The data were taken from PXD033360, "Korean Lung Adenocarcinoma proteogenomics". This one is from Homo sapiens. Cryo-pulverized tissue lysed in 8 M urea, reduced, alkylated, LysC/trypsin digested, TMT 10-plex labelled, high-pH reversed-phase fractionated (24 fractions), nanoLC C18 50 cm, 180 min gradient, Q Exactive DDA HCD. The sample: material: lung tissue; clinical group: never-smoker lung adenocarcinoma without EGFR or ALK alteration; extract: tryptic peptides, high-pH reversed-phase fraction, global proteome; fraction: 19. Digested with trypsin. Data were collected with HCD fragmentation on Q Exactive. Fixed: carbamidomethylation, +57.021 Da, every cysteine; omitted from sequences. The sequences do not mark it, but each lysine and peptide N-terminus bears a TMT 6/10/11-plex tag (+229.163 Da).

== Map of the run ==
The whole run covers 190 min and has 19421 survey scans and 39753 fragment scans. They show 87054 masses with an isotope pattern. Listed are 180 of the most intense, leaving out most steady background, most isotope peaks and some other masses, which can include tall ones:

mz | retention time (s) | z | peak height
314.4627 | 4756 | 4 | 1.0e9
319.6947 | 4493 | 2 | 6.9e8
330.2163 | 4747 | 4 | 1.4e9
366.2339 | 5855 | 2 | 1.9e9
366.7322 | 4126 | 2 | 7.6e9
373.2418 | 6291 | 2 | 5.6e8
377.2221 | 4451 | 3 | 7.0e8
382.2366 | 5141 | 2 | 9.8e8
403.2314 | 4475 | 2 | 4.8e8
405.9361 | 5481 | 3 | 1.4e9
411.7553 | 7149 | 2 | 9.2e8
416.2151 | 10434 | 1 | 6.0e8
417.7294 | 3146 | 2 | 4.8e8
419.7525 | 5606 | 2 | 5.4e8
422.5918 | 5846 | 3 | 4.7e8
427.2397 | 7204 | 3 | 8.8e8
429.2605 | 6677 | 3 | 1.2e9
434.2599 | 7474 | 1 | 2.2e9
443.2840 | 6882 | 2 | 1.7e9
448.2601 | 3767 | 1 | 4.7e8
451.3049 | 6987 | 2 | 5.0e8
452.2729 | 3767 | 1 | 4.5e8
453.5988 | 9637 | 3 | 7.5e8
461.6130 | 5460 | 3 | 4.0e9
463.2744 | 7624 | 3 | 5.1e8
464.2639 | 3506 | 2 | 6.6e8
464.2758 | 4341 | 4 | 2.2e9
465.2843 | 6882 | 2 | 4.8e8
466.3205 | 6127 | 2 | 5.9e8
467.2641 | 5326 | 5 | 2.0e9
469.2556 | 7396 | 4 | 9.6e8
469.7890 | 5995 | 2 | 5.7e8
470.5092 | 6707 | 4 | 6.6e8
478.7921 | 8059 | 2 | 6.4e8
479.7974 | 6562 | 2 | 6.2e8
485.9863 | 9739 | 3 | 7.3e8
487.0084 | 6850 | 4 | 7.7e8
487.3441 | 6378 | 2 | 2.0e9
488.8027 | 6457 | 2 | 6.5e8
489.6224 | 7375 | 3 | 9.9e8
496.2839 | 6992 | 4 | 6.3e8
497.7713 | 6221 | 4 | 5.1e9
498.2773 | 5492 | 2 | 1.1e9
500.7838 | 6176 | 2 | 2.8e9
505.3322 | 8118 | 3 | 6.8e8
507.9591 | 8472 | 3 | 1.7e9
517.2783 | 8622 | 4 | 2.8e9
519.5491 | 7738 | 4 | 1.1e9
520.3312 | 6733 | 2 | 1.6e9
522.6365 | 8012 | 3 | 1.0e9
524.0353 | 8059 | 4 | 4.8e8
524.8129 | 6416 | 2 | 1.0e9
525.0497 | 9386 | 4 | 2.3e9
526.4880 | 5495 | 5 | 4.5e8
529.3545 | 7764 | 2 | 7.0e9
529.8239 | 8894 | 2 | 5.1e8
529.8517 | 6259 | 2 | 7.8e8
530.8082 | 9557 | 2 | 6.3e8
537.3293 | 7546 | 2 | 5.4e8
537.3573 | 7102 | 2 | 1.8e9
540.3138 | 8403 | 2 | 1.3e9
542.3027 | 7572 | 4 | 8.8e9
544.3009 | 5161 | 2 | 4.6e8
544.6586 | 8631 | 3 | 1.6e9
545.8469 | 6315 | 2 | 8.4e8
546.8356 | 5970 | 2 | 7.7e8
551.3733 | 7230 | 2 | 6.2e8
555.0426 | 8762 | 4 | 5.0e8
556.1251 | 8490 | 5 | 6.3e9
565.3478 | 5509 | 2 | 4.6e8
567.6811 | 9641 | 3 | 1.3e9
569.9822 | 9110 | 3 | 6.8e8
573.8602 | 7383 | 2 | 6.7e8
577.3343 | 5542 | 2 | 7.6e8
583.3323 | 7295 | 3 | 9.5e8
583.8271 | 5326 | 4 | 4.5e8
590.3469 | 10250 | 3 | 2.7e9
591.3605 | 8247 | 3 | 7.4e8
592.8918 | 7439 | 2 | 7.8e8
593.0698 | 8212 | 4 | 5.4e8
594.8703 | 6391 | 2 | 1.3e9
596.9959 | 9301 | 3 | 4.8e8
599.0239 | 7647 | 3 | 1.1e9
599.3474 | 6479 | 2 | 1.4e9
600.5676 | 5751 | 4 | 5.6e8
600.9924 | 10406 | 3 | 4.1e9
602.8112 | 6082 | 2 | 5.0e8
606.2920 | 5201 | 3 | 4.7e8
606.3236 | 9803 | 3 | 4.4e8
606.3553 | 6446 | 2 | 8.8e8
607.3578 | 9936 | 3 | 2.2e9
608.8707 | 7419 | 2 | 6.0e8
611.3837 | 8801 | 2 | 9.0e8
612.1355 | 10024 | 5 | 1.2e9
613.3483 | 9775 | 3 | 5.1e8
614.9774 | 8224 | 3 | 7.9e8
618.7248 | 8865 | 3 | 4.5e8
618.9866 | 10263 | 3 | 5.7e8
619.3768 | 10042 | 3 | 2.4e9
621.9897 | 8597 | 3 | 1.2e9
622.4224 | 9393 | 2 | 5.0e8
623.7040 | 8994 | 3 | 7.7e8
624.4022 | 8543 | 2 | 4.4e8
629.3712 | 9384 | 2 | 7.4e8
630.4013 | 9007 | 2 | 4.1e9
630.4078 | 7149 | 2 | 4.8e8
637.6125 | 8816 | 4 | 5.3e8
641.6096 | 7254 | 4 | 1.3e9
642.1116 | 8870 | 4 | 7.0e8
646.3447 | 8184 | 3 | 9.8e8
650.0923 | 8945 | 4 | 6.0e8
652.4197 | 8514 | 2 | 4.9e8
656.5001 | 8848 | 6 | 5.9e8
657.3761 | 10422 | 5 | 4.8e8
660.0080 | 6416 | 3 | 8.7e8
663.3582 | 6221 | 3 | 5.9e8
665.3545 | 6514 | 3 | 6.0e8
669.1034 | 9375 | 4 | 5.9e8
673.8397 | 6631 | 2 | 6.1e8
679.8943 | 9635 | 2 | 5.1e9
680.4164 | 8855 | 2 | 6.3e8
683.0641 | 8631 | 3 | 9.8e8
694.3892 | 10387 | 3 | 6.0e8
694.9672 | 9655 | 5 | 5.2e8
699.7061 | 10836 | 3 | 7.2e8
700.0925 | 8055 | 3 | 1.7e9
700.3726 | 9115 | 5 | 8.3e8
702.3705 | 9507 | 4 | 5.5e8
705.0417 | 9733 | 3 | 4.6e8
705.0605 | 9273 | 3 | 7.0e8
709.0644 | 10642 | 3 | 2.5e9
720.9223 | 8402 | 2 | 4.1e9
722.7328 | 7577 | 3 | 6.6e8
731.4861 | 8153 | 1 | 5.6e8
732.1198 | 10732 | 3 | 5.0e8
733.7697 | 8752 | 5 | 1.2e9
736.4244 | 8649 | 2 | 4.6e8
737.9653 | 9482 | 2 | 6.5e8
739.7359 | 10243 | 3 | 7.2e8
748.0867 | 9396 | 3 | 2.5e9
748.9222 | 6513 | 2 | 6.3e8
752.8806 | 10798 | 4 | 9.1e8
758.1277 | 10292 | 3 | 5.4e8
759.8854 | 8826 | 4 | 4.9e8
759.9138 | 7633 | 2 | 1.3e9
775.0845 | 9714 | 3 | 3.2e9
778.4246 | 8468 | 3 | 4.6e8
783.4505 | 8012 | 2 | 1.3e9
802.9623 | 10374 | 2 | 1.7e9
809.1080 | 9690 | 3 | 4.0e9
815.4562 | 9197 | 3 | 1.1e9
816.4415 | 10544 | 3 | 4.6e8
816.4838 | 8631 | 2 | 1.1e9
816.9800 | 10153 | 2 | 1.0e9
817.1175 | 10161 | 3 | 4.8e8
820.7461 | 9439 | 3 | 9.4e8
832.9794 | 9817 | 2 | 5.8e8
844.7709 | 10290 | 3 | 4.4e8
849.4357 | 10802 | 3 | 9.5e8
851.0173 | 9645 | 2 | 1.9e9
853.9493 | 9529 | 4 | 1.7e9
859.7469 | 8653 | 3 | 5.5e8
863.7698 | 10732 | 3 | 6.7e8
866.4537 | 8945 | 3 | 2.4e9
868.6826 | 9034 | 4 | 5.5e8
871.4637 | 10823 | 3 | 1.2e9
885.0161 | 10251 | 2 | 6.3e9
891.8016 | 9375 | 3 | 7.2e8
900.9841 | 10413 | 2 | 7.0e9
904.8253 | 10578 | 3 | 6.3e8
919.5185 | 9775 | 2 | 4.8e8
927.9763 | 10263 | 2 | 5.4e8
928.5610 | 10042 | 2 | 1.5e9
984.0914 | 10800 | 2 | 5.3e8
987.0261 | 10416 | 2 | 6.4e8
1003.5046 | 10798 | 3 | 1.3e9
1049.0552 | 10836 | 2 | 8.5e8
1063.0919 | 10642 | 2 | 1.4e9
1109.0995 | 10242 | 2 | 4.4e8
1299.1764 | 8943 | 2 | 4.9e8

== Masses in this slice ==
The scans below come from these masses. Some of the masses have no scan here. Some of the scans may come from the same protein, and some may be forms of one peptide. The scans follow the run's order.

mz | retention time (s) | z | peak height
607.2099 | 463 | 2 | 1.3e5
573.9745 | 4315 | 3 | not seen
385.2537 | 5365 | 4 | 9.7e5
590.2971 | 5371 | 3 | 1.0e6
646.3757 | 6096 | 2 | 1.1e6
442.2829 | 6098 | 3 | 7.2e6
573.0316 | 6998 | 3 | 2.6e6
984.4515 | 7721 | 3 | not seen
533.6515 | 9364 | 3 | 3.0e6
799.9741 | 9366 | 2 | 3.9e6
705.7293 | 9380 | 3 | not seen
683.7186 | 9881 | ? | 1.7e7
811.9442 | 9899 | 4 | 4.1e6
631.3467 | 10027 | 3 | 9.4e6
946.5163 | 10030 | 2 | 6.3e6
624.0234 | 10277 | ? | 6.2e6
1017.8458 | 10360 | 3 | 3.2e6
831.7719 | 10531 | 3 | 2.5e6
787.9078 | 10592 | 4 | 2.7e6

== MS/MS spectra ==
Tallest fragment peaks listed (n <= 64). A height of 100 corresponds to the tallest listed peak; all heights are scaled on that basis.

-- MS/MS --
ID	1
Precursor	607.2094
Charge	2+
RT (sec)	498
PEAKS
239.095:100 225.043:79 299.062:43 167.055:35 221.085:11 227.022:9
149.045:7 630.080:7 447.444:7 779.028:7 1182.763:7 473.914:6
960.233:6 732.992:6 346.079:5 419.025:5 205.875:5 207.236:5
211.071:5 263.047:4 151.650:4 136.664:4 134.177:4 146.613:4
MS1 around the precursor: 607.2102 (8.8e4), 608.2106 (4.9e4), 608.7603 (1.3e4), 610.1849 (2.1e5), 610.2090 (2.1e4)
Leading candidate: unknown

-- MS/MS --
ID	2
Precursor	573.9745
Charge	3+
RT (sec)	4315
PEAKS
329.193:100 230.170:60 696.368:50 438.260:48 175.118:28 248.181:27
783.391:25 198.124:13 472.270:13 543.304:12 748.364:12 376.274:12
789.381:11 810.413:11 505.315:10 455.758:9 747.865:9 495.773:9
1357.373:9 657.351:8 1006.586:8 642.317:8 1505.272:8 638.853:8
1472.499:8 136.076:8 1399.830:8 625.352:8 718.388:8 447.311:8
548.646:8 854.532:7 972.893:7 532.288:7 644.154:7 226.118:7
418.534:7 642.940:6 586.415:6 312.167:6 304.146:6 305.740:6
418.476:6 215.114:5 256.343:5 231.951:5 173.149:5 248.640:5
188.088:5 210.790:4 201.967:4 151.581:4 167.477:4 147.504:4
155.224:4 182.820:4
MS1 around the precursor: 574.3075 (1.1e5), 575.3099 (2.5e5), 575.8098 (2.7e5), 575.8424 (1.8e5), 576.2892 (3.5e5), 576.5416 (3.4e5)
Leading candidate: NGAAGGPRPAPTDGPR
Confidence: very strong
Next best: none
Explained peaks:
y1 175.118
intact tag 230.170
y3-NH3 312.167
y3 329.193
b8²⁺ 455.758
b3 472.270
b9-NH3²⁺ 495.773
y10²⁺ 532.288
b4 543.304
b12²⁺ 638.853
y6 642.317
b6 657.351
b13²⁺ 696.368
y8 810.413

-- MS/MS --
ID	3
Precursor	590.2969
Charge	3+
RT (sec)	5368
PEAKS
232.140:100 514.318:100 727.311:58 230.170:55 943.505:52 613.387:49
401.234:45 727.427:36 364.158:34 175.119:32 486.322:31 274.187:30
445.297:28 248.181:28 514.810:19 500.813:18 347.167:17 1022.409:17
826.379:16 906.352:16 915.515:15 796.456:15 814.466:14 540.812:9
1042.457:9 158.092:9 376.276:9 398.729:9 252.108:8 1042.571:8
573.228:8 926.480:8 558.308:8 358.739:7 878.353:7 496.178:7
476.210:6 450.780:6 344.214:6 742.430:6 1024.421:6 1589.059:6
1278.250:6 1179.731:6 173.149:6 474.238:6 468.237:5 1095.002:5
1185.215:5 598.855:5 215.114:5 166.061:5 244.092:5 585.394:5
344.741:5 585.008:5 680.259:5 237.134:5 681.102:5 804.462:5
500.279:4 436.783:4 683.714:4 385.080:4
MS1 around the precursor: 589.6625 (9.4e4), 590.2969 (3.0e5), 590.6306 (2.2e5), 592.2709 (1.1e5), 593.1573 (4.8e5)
Leading candidate: NGLVNSEVHNEDGR
Confidence: very strong
Next best: none
Explained peaks:
y1-NH3 158.092
y1 175.119
y2-NH3 215.114
intact tag 230.170
y2 232.140
int. VH 237.134
int. NE 244.092
int. HN 252.108
b1 344.214
y3 347.167
y6²⁺ 364.158
b2 401.234
y4 476.210
a3 486.322
int. HNED 496.178
b3 514.318
y5-NH3 573.228
a4 585.394
b4 613.387
y6 727.311
b5 727.427
b6-H2O 796.456
b6 814.466
y7 826.379
a7 915.515
b7-NH3 926.480
b7 943.505
y9 1042.457
b8 1042.571

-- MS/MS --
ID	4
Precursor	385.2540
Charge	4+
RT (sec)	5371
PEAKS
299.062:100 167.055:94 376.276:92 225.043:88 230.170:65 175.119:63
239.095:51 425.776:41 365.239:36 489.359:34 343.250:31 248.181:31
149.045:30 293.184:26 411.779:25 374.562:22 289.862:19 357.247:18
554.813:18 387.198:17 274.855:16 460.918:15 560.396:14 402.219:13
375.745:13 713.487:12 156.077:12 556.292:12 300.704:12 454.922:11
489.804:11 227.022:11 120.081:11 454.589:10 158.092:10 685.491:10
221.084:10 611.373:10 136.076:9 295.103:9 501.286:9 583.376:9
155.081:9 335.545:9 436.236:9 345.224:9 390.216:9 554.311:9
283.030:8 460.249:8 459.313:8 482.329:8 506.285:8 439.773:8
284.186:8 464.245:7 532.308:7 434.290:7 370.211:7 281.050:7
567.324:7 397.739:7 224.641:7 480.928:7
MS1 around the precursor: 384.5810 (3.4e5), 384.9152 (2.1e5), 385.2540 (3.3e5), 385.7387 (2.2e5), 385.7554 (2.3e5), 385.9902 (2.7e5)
Leading candidate: RTIIHQAIK
Confidence: very strong
Next best: none
Explained peaks:
intact tag 230.170
b5³⁺ 284.186
b3²⁺ 300.704
b4²⁺ 357.247
y1 376.276
b5²⁺ 425.776
y2 489.359
b6²⁺ 489.804
y3 560.396
b3-NH3 583.376
a4 685.491
b4 713.487

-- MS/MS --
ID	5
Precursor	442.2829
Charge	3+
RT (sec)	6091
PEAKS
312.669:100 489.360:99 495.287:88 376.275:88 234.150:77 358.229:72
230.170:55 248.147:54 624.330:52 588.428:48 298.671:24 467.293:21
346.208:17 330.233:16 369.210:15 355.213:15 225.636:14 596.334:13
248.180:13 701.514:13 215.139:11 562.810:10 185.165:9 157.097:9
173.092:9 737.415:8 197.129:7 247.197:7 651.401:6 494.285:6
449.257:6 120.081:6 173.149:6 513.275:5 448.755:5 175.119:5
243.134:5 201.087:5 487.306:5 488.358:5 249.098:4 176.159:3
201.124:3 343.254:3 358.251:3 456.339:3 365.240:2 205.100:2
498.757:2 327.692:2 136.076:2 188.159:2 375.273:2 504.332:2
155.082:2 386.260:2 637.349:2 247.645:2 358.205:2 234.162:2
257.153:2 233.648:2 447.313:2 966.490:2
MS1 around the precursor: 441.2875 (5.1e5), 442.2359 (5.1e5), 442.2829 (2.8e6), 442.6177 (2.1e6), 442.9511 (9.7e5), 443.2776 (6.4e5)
Leading candidate: QHEIVLK
Confidence: very strong
Next best: none
Explained peaks:
int. EI-CO 215.139
intact tag 230.170
int. EI 243.134
b2²⁺ 248.147
b3²⁺ 312.669
a1 330.233
b1 358.229
b4²⁺ 369.210
y1 376.275
a2 467.293
y2 489.360
b2 495.287
y3 588.428
a3 596.334
b3 624.330
y4 701.514
b4 737.415

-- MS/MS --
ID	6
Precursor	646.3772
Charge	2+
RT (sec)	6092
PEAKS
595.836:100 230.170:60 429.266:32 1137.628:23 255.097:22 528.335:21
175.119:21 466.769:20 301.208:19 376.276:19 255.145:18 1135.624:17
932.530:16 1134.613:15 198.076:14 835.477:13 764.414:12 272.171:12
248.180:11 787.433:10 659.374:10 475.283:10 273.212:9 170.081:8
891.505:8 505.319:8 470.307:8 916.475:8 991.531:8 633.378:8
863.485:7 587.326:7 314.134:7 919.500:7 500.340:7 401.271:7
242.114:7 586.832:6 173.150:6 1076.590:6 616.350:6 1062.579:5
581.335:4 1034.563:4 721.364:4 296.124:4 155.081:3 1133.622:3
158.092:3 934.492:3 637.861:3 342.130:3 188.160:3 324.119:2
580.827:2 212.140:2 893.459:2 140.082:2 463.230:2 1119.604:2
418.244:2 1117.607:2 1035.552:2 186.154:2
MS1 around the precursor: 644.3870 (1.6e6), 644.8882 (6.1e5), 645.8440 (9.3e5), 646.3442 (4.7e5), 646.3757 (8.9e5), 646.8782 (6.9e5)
Leading candidate: AQVMQEK
Confidence: very strong
Next best: none
Explained peaks:
intact tag 230.170
a1 273.212
b1 301.208
y1 376.276
a2 401.271
b2 429.266
a3 500.340
y2 505.319
b3 528.335
y3-NH3 616.350
y3 633.378
parent-NH3²⁺ 637.861
b4 659.374
y4 764.414
b5 787.433
y5 863.485
b6 916.475

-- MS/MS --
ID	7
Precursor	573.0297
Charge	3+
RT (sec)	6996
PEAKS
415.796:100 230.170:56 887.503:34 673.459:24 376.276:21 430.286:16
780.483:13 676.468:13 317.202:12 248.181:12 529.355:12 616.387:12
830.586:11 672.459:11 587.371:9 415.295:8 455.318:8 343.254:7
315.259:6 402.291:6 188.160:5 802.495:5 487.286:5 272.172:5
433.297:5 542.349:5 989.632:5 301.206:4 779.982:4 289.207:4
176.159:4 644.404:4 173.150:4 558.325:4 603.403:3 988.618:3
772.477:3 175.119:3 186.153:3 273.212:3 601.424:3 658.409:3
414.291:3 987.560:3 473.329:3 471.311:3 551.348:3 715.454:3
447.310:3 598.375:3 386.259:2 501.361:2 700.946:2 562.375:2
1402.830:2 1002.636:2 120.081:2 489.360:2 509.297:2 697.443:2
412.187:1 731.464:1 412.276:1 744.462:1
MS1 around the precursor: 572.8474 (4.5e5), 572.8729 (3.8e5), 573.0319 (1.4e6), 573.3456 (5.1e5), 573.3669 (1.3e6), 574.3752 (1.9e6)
Leading candidate: SIVSVGDPKK
Confidence: very strong
Next best: none
Explained peaks:
intact tag 230.170
a1 289.207
b1 317.202
y1 376.276
a2 402.291
b2-H2O 412.276
y3²⁺ 415.796
b2 430.286
int. PK 455.318
a3 501.361
b3 529.355
y6-H2O²⁺ 542.349
b4-H2O 598.375
b4 616.387
y8²⁺ 644.404
b5-H2O 697.443
y9²⁺ 700.946
b5 715.454
b6 772.477
y3 830.586
b7 887.503
y5 1002.636

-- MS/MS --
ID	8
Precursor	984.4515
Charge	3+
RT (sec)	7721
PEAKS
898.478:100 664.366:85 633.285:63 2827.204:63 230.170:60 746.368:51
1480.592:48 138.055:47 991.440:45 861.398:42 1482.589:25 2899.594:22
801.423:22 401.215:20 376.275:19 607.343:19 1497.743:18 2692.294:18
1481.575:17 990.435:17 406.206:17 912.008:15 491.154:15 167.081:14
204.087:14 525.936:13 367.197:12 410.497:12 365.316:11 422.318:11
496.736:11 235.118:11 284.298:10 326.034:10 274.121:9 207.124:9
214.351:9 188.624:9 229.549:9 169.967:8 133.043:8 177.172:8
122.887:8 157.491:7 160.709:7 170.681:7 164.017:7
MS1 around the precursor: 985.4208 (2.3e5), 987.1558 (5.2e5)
Leading candidate: CQDIDECSQDPSLCLPHGACK isolated at M+3
Confidence: strong
Next best: CQDIDECSQ[+0.9840]DPSLCLPHGACK isolated at M+2, very weak
Either deamidation, or the instrument picked a heavier isotope.
Explained peaks, assuming the first:
C(cam) immonium 133.043
int. PH-CO 207.124
intact tag 230.170
int. PH 235.118
int. LC 274.121
y1 376.275
y5²⁺ 401.215
int. CSQD 491.154
y3 607.343
b3 633.285
y4 664.366
b4 746.368
y5 801.423
b5 861.398
y6 898.478
b6 990.435
b6+i 991.440
b10 1480.592

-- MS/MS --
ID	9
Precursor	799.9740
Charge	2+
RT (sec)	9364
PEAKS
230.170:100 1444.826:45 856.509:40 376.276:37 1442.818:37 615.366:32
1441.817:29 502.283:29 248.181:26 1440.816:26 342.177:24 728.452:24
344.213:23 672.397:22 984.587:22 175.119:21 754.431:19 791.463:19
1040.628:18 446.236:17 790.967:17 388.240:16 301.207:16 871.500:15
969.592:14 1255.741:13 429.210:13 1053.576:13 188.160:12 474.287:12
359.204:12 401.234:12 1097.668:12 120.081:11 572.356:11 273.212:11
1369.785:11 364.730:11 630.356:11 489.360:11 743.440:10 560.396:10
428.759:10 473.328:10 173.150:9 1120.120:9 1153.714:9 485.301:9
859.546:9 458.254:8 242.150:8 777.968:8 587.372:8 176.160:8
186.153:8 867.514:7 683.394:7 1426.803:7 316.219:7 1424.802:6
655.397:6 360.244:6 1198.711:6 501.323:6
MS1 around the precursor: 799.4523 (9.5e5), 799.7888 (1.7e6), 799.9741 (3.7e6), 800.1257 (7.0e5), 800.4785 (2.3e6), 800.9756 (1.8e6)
Leading candidate: NGTILQLAISPSR
Confidence: very strong
Next best: none
Explained peaks:
y1 175.119
intact tag 230.170
int. LQ 242.150
a1 316.219
y3-NH3 342.177
b1 344.213
y3 359.204
b2 401.234
y4-NH3 429.210
y4 446.236
a3 474.287
b3 502.283
a4 587.372
b4 615.366
y6 630.356
b5 728.452
y7 743.440
parent-H2O²⁺ 790.967
parent-NH3²⁺ 791.463
b6 856.509
y8 871.500
b7 969.592
y9 984.587
b8 1040.628
y10 1097.668
b9 1153.714
y11 1198.711
y12 1255.741

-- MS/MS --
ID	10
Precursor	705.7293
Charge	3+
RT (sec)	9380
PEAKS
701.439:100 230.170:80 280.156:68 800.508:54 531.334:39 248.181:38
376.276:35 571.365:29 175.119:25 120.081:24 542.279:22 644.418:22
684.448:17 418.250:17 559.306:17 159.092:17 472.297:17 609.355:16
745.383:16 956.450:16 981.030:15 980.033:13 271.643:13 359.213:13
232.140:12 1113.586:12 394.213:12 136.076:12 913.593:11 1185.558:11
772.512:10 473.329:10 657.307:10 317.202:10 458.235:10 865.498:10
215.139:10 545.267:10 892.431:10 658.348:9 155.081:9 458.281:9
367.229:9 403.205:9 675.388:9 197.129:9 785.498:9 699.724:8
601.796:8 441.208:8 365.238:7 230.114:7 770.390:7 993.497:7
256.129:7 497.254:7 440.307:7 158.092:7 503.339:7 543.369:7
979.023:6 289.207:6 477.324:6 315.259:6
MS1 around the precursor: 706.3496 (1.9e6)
Leading candidate: STLLGVLTQGELDNGRGR
Confidence: very strong
Next best: none
Explained peaks:
y1-NH3 158.092
y1 175.119
int. TL-H2O 197.129
int. TL 215.139
int. TQ 230.114
intact tag 230.170
y2 232.140
y5-NH3²⁺ 271.643
y5²⁺ 280.156
a1 289.207
b1 317.202
y7²⁺ 394.213
b2 418.250
a3 503.339
b3 531.334
y5-NH3 542.279
y5 559.306
y11²⁺ 601.796
b4 644.418
y6-NH3 657.307
parent-H2O³⁺ 699.724
b5 701.439
y7-NH3 770.390
a6 772.512
b6 800.508
b7 913.593
y9-NH3 956.450
y11-NH3 1185.558

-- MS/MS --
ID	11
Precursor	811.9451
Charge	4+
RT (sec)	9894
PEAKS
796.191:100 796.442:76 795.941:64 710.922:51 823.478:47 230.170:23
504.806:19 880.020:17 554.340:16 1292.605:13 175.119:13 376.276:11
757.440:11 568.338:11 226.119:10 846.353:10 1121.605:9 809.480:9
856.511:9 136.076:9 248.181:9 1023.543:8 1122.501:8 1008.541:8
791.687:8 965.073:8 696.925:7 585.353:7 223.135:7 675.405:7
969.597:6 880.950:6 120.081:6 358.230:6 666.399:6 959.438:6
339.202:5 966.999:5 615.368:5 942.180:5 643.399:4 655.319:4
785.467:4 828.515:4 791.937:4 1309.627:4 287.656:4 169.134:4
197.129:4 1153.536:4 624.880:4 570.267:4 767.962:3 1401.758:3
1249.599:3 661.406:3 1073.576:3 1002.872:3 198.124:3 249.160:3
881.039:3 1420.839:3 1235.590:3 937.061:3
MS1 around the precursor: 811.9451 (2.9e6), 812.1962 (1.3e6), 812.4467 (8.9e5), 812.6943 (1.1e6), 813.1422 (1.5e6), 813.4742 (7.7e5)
Leading candidate: QLNLSAM[+15.9949]PVLTAPQLIGLYICEENRR
Confidence: strong
Next best: none
Explained peaks:
Y immonium 136.076
y1 175.119
y3²⁺ 223.135
intact tag 230.170
y4²⁺ 287.656
int. PQL 339.202
b1 358.230
y8²⁺ 570.267
b3 585.353
y10²⁺ 655.319
b5 785.467
parent-CH4SO⁴⁺ 795.941
parent-CH4SO⁴⁺+i 796.191
parent-CH4SO⁴⁺+2i 796.442
a6 828.515
y6-NH3 846.353
b6 856.511
y14²⁺ 880.950
y7-NH3 959.438
y16²⁺ 966.999
y17²⁺ 1023.543
y19²⁺ 1121.605
y8-NH3 1122.501
y9-NH3 1235.590
y10-NH3 1292.605
y10 1309.627
b12-CH4SO 1420.839

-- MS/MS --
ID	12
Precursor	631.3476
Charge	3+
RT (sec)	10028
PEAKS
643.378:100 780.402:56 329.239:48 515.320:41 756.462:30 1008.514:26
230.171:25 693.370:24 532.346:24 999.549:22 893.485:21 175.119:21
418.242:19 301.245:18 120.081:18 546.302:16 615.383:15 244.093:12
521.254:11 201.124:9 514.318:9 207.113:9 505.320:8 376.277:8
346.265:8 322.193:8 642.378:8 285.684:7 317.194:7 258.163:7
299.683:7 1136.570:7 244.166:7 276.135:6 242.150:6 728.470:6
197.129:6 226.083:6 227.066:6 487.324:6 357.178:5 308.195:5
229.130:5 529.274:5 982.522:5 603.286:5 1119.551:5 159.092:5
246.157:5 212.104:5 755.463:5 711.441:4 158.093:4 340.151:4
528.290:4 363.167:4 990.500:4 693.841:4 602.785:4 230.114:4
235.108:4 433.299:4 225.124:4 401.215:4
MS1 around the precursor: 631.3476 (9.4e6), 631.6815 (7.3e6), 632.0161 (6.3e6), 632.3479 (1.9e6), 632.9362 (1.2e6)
Leading candidate: VWQLQDLSFQTAAR
Confidence: very strong
Next best: none
Explained peaks:
F immonium 120.081
y1-NH3 158.093
W immonium 159.092
y1 175.119
int. LS 201.124
int. SF-CO 207.113
int. QT-H2O 212.104
y2-NH3 229.130
int. QT 230.114
intact tag 230.171
int. SF 235.108
int. QL 242.150
int. QD 244.093
y2 246.157
int. FQ 276.135
a1 301.245
y3 317.194
b1 329.239
int. LQD 357.178
int. SFQ 363.167
y4-NH3 401.215
y4 418.242
a2 487.324
b2 515.320
y5-H2O 528.290
y5-NH3 529.274
y5 546.302
a3 615.383
b3 643.378
y6 693.370
a4 728.470
b4 756.462
y7 780.402
y8 893.485
b6-NH3 982.522
y9-H2O 990.500
b6 999.549
y9 1008.514
y10-NH3 1119.551
y10 1136.570

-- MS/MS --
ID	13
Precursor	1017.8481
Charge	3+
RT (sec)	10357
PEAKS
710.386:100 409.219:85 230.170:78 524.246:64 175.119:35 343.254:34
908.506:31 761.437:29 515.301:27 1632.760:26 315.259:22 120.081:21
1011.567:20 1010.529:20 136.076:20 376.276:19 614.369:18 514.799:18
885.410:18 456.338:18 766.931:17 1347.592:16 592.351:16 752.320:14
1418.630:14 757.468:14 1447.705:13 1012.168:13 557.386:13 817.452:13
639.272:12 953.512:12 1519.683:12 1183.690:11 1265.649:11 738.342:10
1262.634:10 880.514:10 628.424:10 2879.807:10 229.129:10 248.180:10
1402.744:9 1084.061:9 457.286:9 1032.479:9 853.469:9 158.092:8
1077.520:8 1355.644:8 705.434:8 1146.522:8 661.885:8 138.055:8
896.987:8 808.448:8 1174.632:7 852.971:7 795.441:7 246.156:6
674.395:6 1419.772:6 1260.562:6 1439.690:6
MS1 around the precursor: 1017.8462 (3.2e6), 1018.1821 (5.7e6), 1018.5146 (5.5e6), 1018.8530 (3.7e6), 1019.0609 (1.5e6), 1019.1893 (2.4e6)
Leading candidate: ILTAERDYLDLTASNNFFVDDYAR
Confidence: very strong
Next best: none
Explained peaks:
F immonium 120.081
Y immonium 136.076
y1-NH3 158.092
y1 175.119
y2-NH3 229.129
intact tag 230.170
y2 246.156
a1 315.259
b1 343.254
y3 409.219
b2 456.338
b6²⁺ 457.286
b7²⁺ 514.799
y4 524.246
b3 557.386
b4 628.424
y5 639.272
b10²⁺ 710.386
y6 738.342
b5 757.468
b11²⁺ 766.931
b12-H2O²⁺ 808.448
b12²⁺ 817.452
b13²⁺ 852.971
b13²⁺+i 853.469
y7 885.410
b15²⁺ 953.512
b16²⁺ 1010.529
b7-NH3 1011.567
parent-NH3³⁺ 1012.168
y8 1032.479
b17²⁺ 1084.061
y9 1146.522
b8-NH3 1174.632
y10 1260.562
y11 1347.592
b10-NH3 1402.744
y12 1418.630
b10 1419.772
y13 1519.683
y14 1632.760

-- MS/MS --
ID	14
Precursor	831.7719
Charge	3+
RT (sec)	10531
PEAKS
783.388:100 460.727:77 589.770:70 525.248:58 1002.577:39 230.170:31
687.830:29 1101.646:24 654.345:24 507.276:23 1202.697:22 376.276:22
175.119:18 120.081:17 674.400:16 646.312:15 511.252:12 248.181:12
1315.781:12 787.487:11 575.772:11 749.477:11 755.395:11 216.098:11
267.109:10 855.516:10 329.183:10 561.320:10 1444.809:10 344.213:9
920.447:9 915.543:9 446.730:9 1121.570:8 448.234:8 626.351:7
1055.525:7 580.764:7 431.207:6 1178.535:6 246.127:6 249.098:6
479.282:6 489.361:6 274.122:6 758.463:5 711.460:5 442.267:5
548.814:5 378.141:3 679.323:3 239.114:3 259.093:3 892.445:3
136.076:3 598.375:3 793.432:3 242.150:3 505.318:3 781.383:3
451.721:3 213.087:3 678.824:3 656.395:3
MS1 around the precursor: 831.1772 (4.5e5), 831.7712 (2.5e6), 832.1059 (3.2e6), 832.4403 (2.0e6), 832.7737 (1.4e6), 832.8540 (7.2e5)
Leading candidate: NYFEHEELTVSQLLLCLR
Confidence: very strong
Next best: none
Explained peaks:
F immonium 120.081
Y immonium 136.076
y1 175.119
int. SQ 216.098
intact tag 230.170
int. EH-CO 239.114
int. QL 242.150
int. LC-CO 246.127
int. EH-H2O 249.098
int. EE 259.093
int. EH 267.109
int. LC 274.122
int. SQL 329.183
b1 344.213
y3-NH3 431.207
int. SQLL 442.267
y3 448.234
b5-H2O²⁺ 451.721
b5²⁺ 460.727
a2 479.282
b2 507.276
b6²⁺ 525.248
y4 561.320
b7-H2O²⁺ 580.764
b7²⁺ 589.770
a3 626.351
b8²⁺ 646.312
b3 654.345
y5 674.400
b9-H2O²⁺ 687.830
a4 755.395
b4 783.388
y6 787.487
y7 915.543
b5 920.447
y8 1002.577
y9 1101.646
b7 1178.535
y10 1202.697
y11 1315.781
y12 1444.809

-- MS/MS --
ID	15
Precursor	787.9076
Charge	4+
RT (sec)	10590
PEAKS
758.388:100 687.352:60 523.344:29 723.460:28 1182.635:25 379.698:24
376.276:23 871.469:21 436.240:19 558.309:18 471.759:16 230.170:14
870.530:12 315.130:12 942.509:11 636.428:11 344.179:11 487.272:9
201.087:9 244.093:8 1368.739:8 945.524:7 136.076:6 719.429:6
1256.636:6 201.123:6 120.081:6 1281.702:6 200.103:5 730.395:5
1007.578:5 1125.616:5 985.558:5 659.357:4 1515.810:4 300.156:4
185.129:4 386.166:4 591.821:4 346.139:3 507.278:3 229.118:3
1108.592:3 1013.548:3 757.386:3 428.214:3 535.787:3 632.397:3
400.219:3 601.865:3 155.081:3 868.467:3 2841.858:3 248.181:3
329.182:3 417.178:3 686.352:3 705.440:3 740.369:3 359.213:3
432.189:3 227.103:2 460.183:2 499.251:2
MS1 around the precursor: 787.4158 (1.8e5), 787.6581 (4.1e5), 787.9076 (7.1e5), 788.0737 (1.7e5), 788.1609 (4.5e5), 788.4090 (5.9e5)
Leading candidate: EGAAEALAAGADIAEFSVGGM[+15.9949]DFSLFK
Confidence: strong
Next best: none
Explained peaks:
F immonium 120.081
int. AL 185.129
int. GAA 200.103
int. AE 201.087
int. SL 201.123
int. DI 229.118
intact tag 230.170
int. GAD 244.093
int. ADI 300.156
int. AGAD 315.130
b1 359.213
y1 376.276
b3 487.272
y2 523.344
b4 558.309
y3 636.428
a5 659.357
b5 687.352
y4 723.460
a6 730.395
b6 758.388
y5 870.530
b7 871.469
b8 942.509
y6 985.558
b9 1013.548
y8-CH4SO 1125.616
y9-CH4SO 1182.635
b12 1256.636
y10-CH4SO 1281.702
y11-CH4SO 1368.739
y12-CH4SO 1515.810

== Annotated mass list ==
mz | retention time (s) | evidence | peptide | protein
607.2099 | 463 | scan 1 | unlabelled | -
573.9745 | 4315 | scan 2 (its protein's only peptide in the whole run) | NGAAGGPRPAPTDGPR | CERS4 (rests on one peptide)
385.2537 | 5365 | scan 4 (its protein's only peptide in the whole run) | RTIIHQAIK | PUS7 (rests on one peptide)
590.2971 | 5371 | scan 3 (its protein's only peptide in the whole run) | NGLVNSEVHNEDGR | TMEM106B (rests on one peptide)
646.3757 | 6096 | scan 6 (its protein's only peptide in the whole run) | AQVMQEK | CCDC127 (rests on one peptide)
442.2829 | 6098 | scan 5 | QHEIVLK | NUP133
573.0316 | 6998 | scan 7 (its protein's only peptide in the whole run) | SIVSVGDPKK | PAK1 (or a close relative) (rests on one peptide)
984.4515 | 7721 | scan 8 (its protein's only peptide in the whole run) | CQDIDECSQDPSLCLPHGACK isolated at M+3 | LTBP3 (rests on one peptide)
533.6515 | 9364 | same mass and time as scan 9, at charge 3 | NGTILQLAISPSR | ELMO2
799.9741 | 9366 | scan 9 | NGTILQLAISPSR | ELMO2
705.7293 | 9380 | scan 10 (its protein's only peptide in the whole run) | STLLGVLTQGELDNGRGR | GTPBP2 (rests on one peptide)
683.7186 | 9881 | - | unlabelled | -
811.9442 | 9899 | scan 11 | QLNLSAM[+15.9949]PVLTAPQLIGLYICEENRR | NUP133
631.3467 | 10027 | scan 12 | VWQLQDLSFQTAAR | UGGT1
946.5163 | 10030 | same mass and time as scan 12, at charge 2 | VWQLQDLSFQTAAR | UGGT1
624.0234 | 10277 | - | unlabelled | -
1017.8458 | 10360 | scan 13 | ILTAERDYLDLTASNNFFVDDYAR | UGGT1
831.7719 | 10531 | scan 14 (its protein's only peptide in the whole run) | NYFEHEELTVSQLLLCLR | OPTN (rests on one peptide)
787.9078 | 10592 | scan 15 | EGAAEALAAGADIAEFSVGGM[+15.9949]DFSLFK | UGGT1

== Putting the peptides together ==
- Scans 5 and 11: 2 peptides of Nuclear pore complex protein Nup133 (NUP133, Q8WUM0). These scans cover residues 781-787 and 1017-1042 of its 1156 residues.
- Scans 12, 13 and 15: 3 peptides of UDP-glucose:glycoprotein glucosyltransferase 1 (UGGT1, Q9NYU2). These scans cover residues 320-333, 699-722 and 836-862 of its 1555 residues.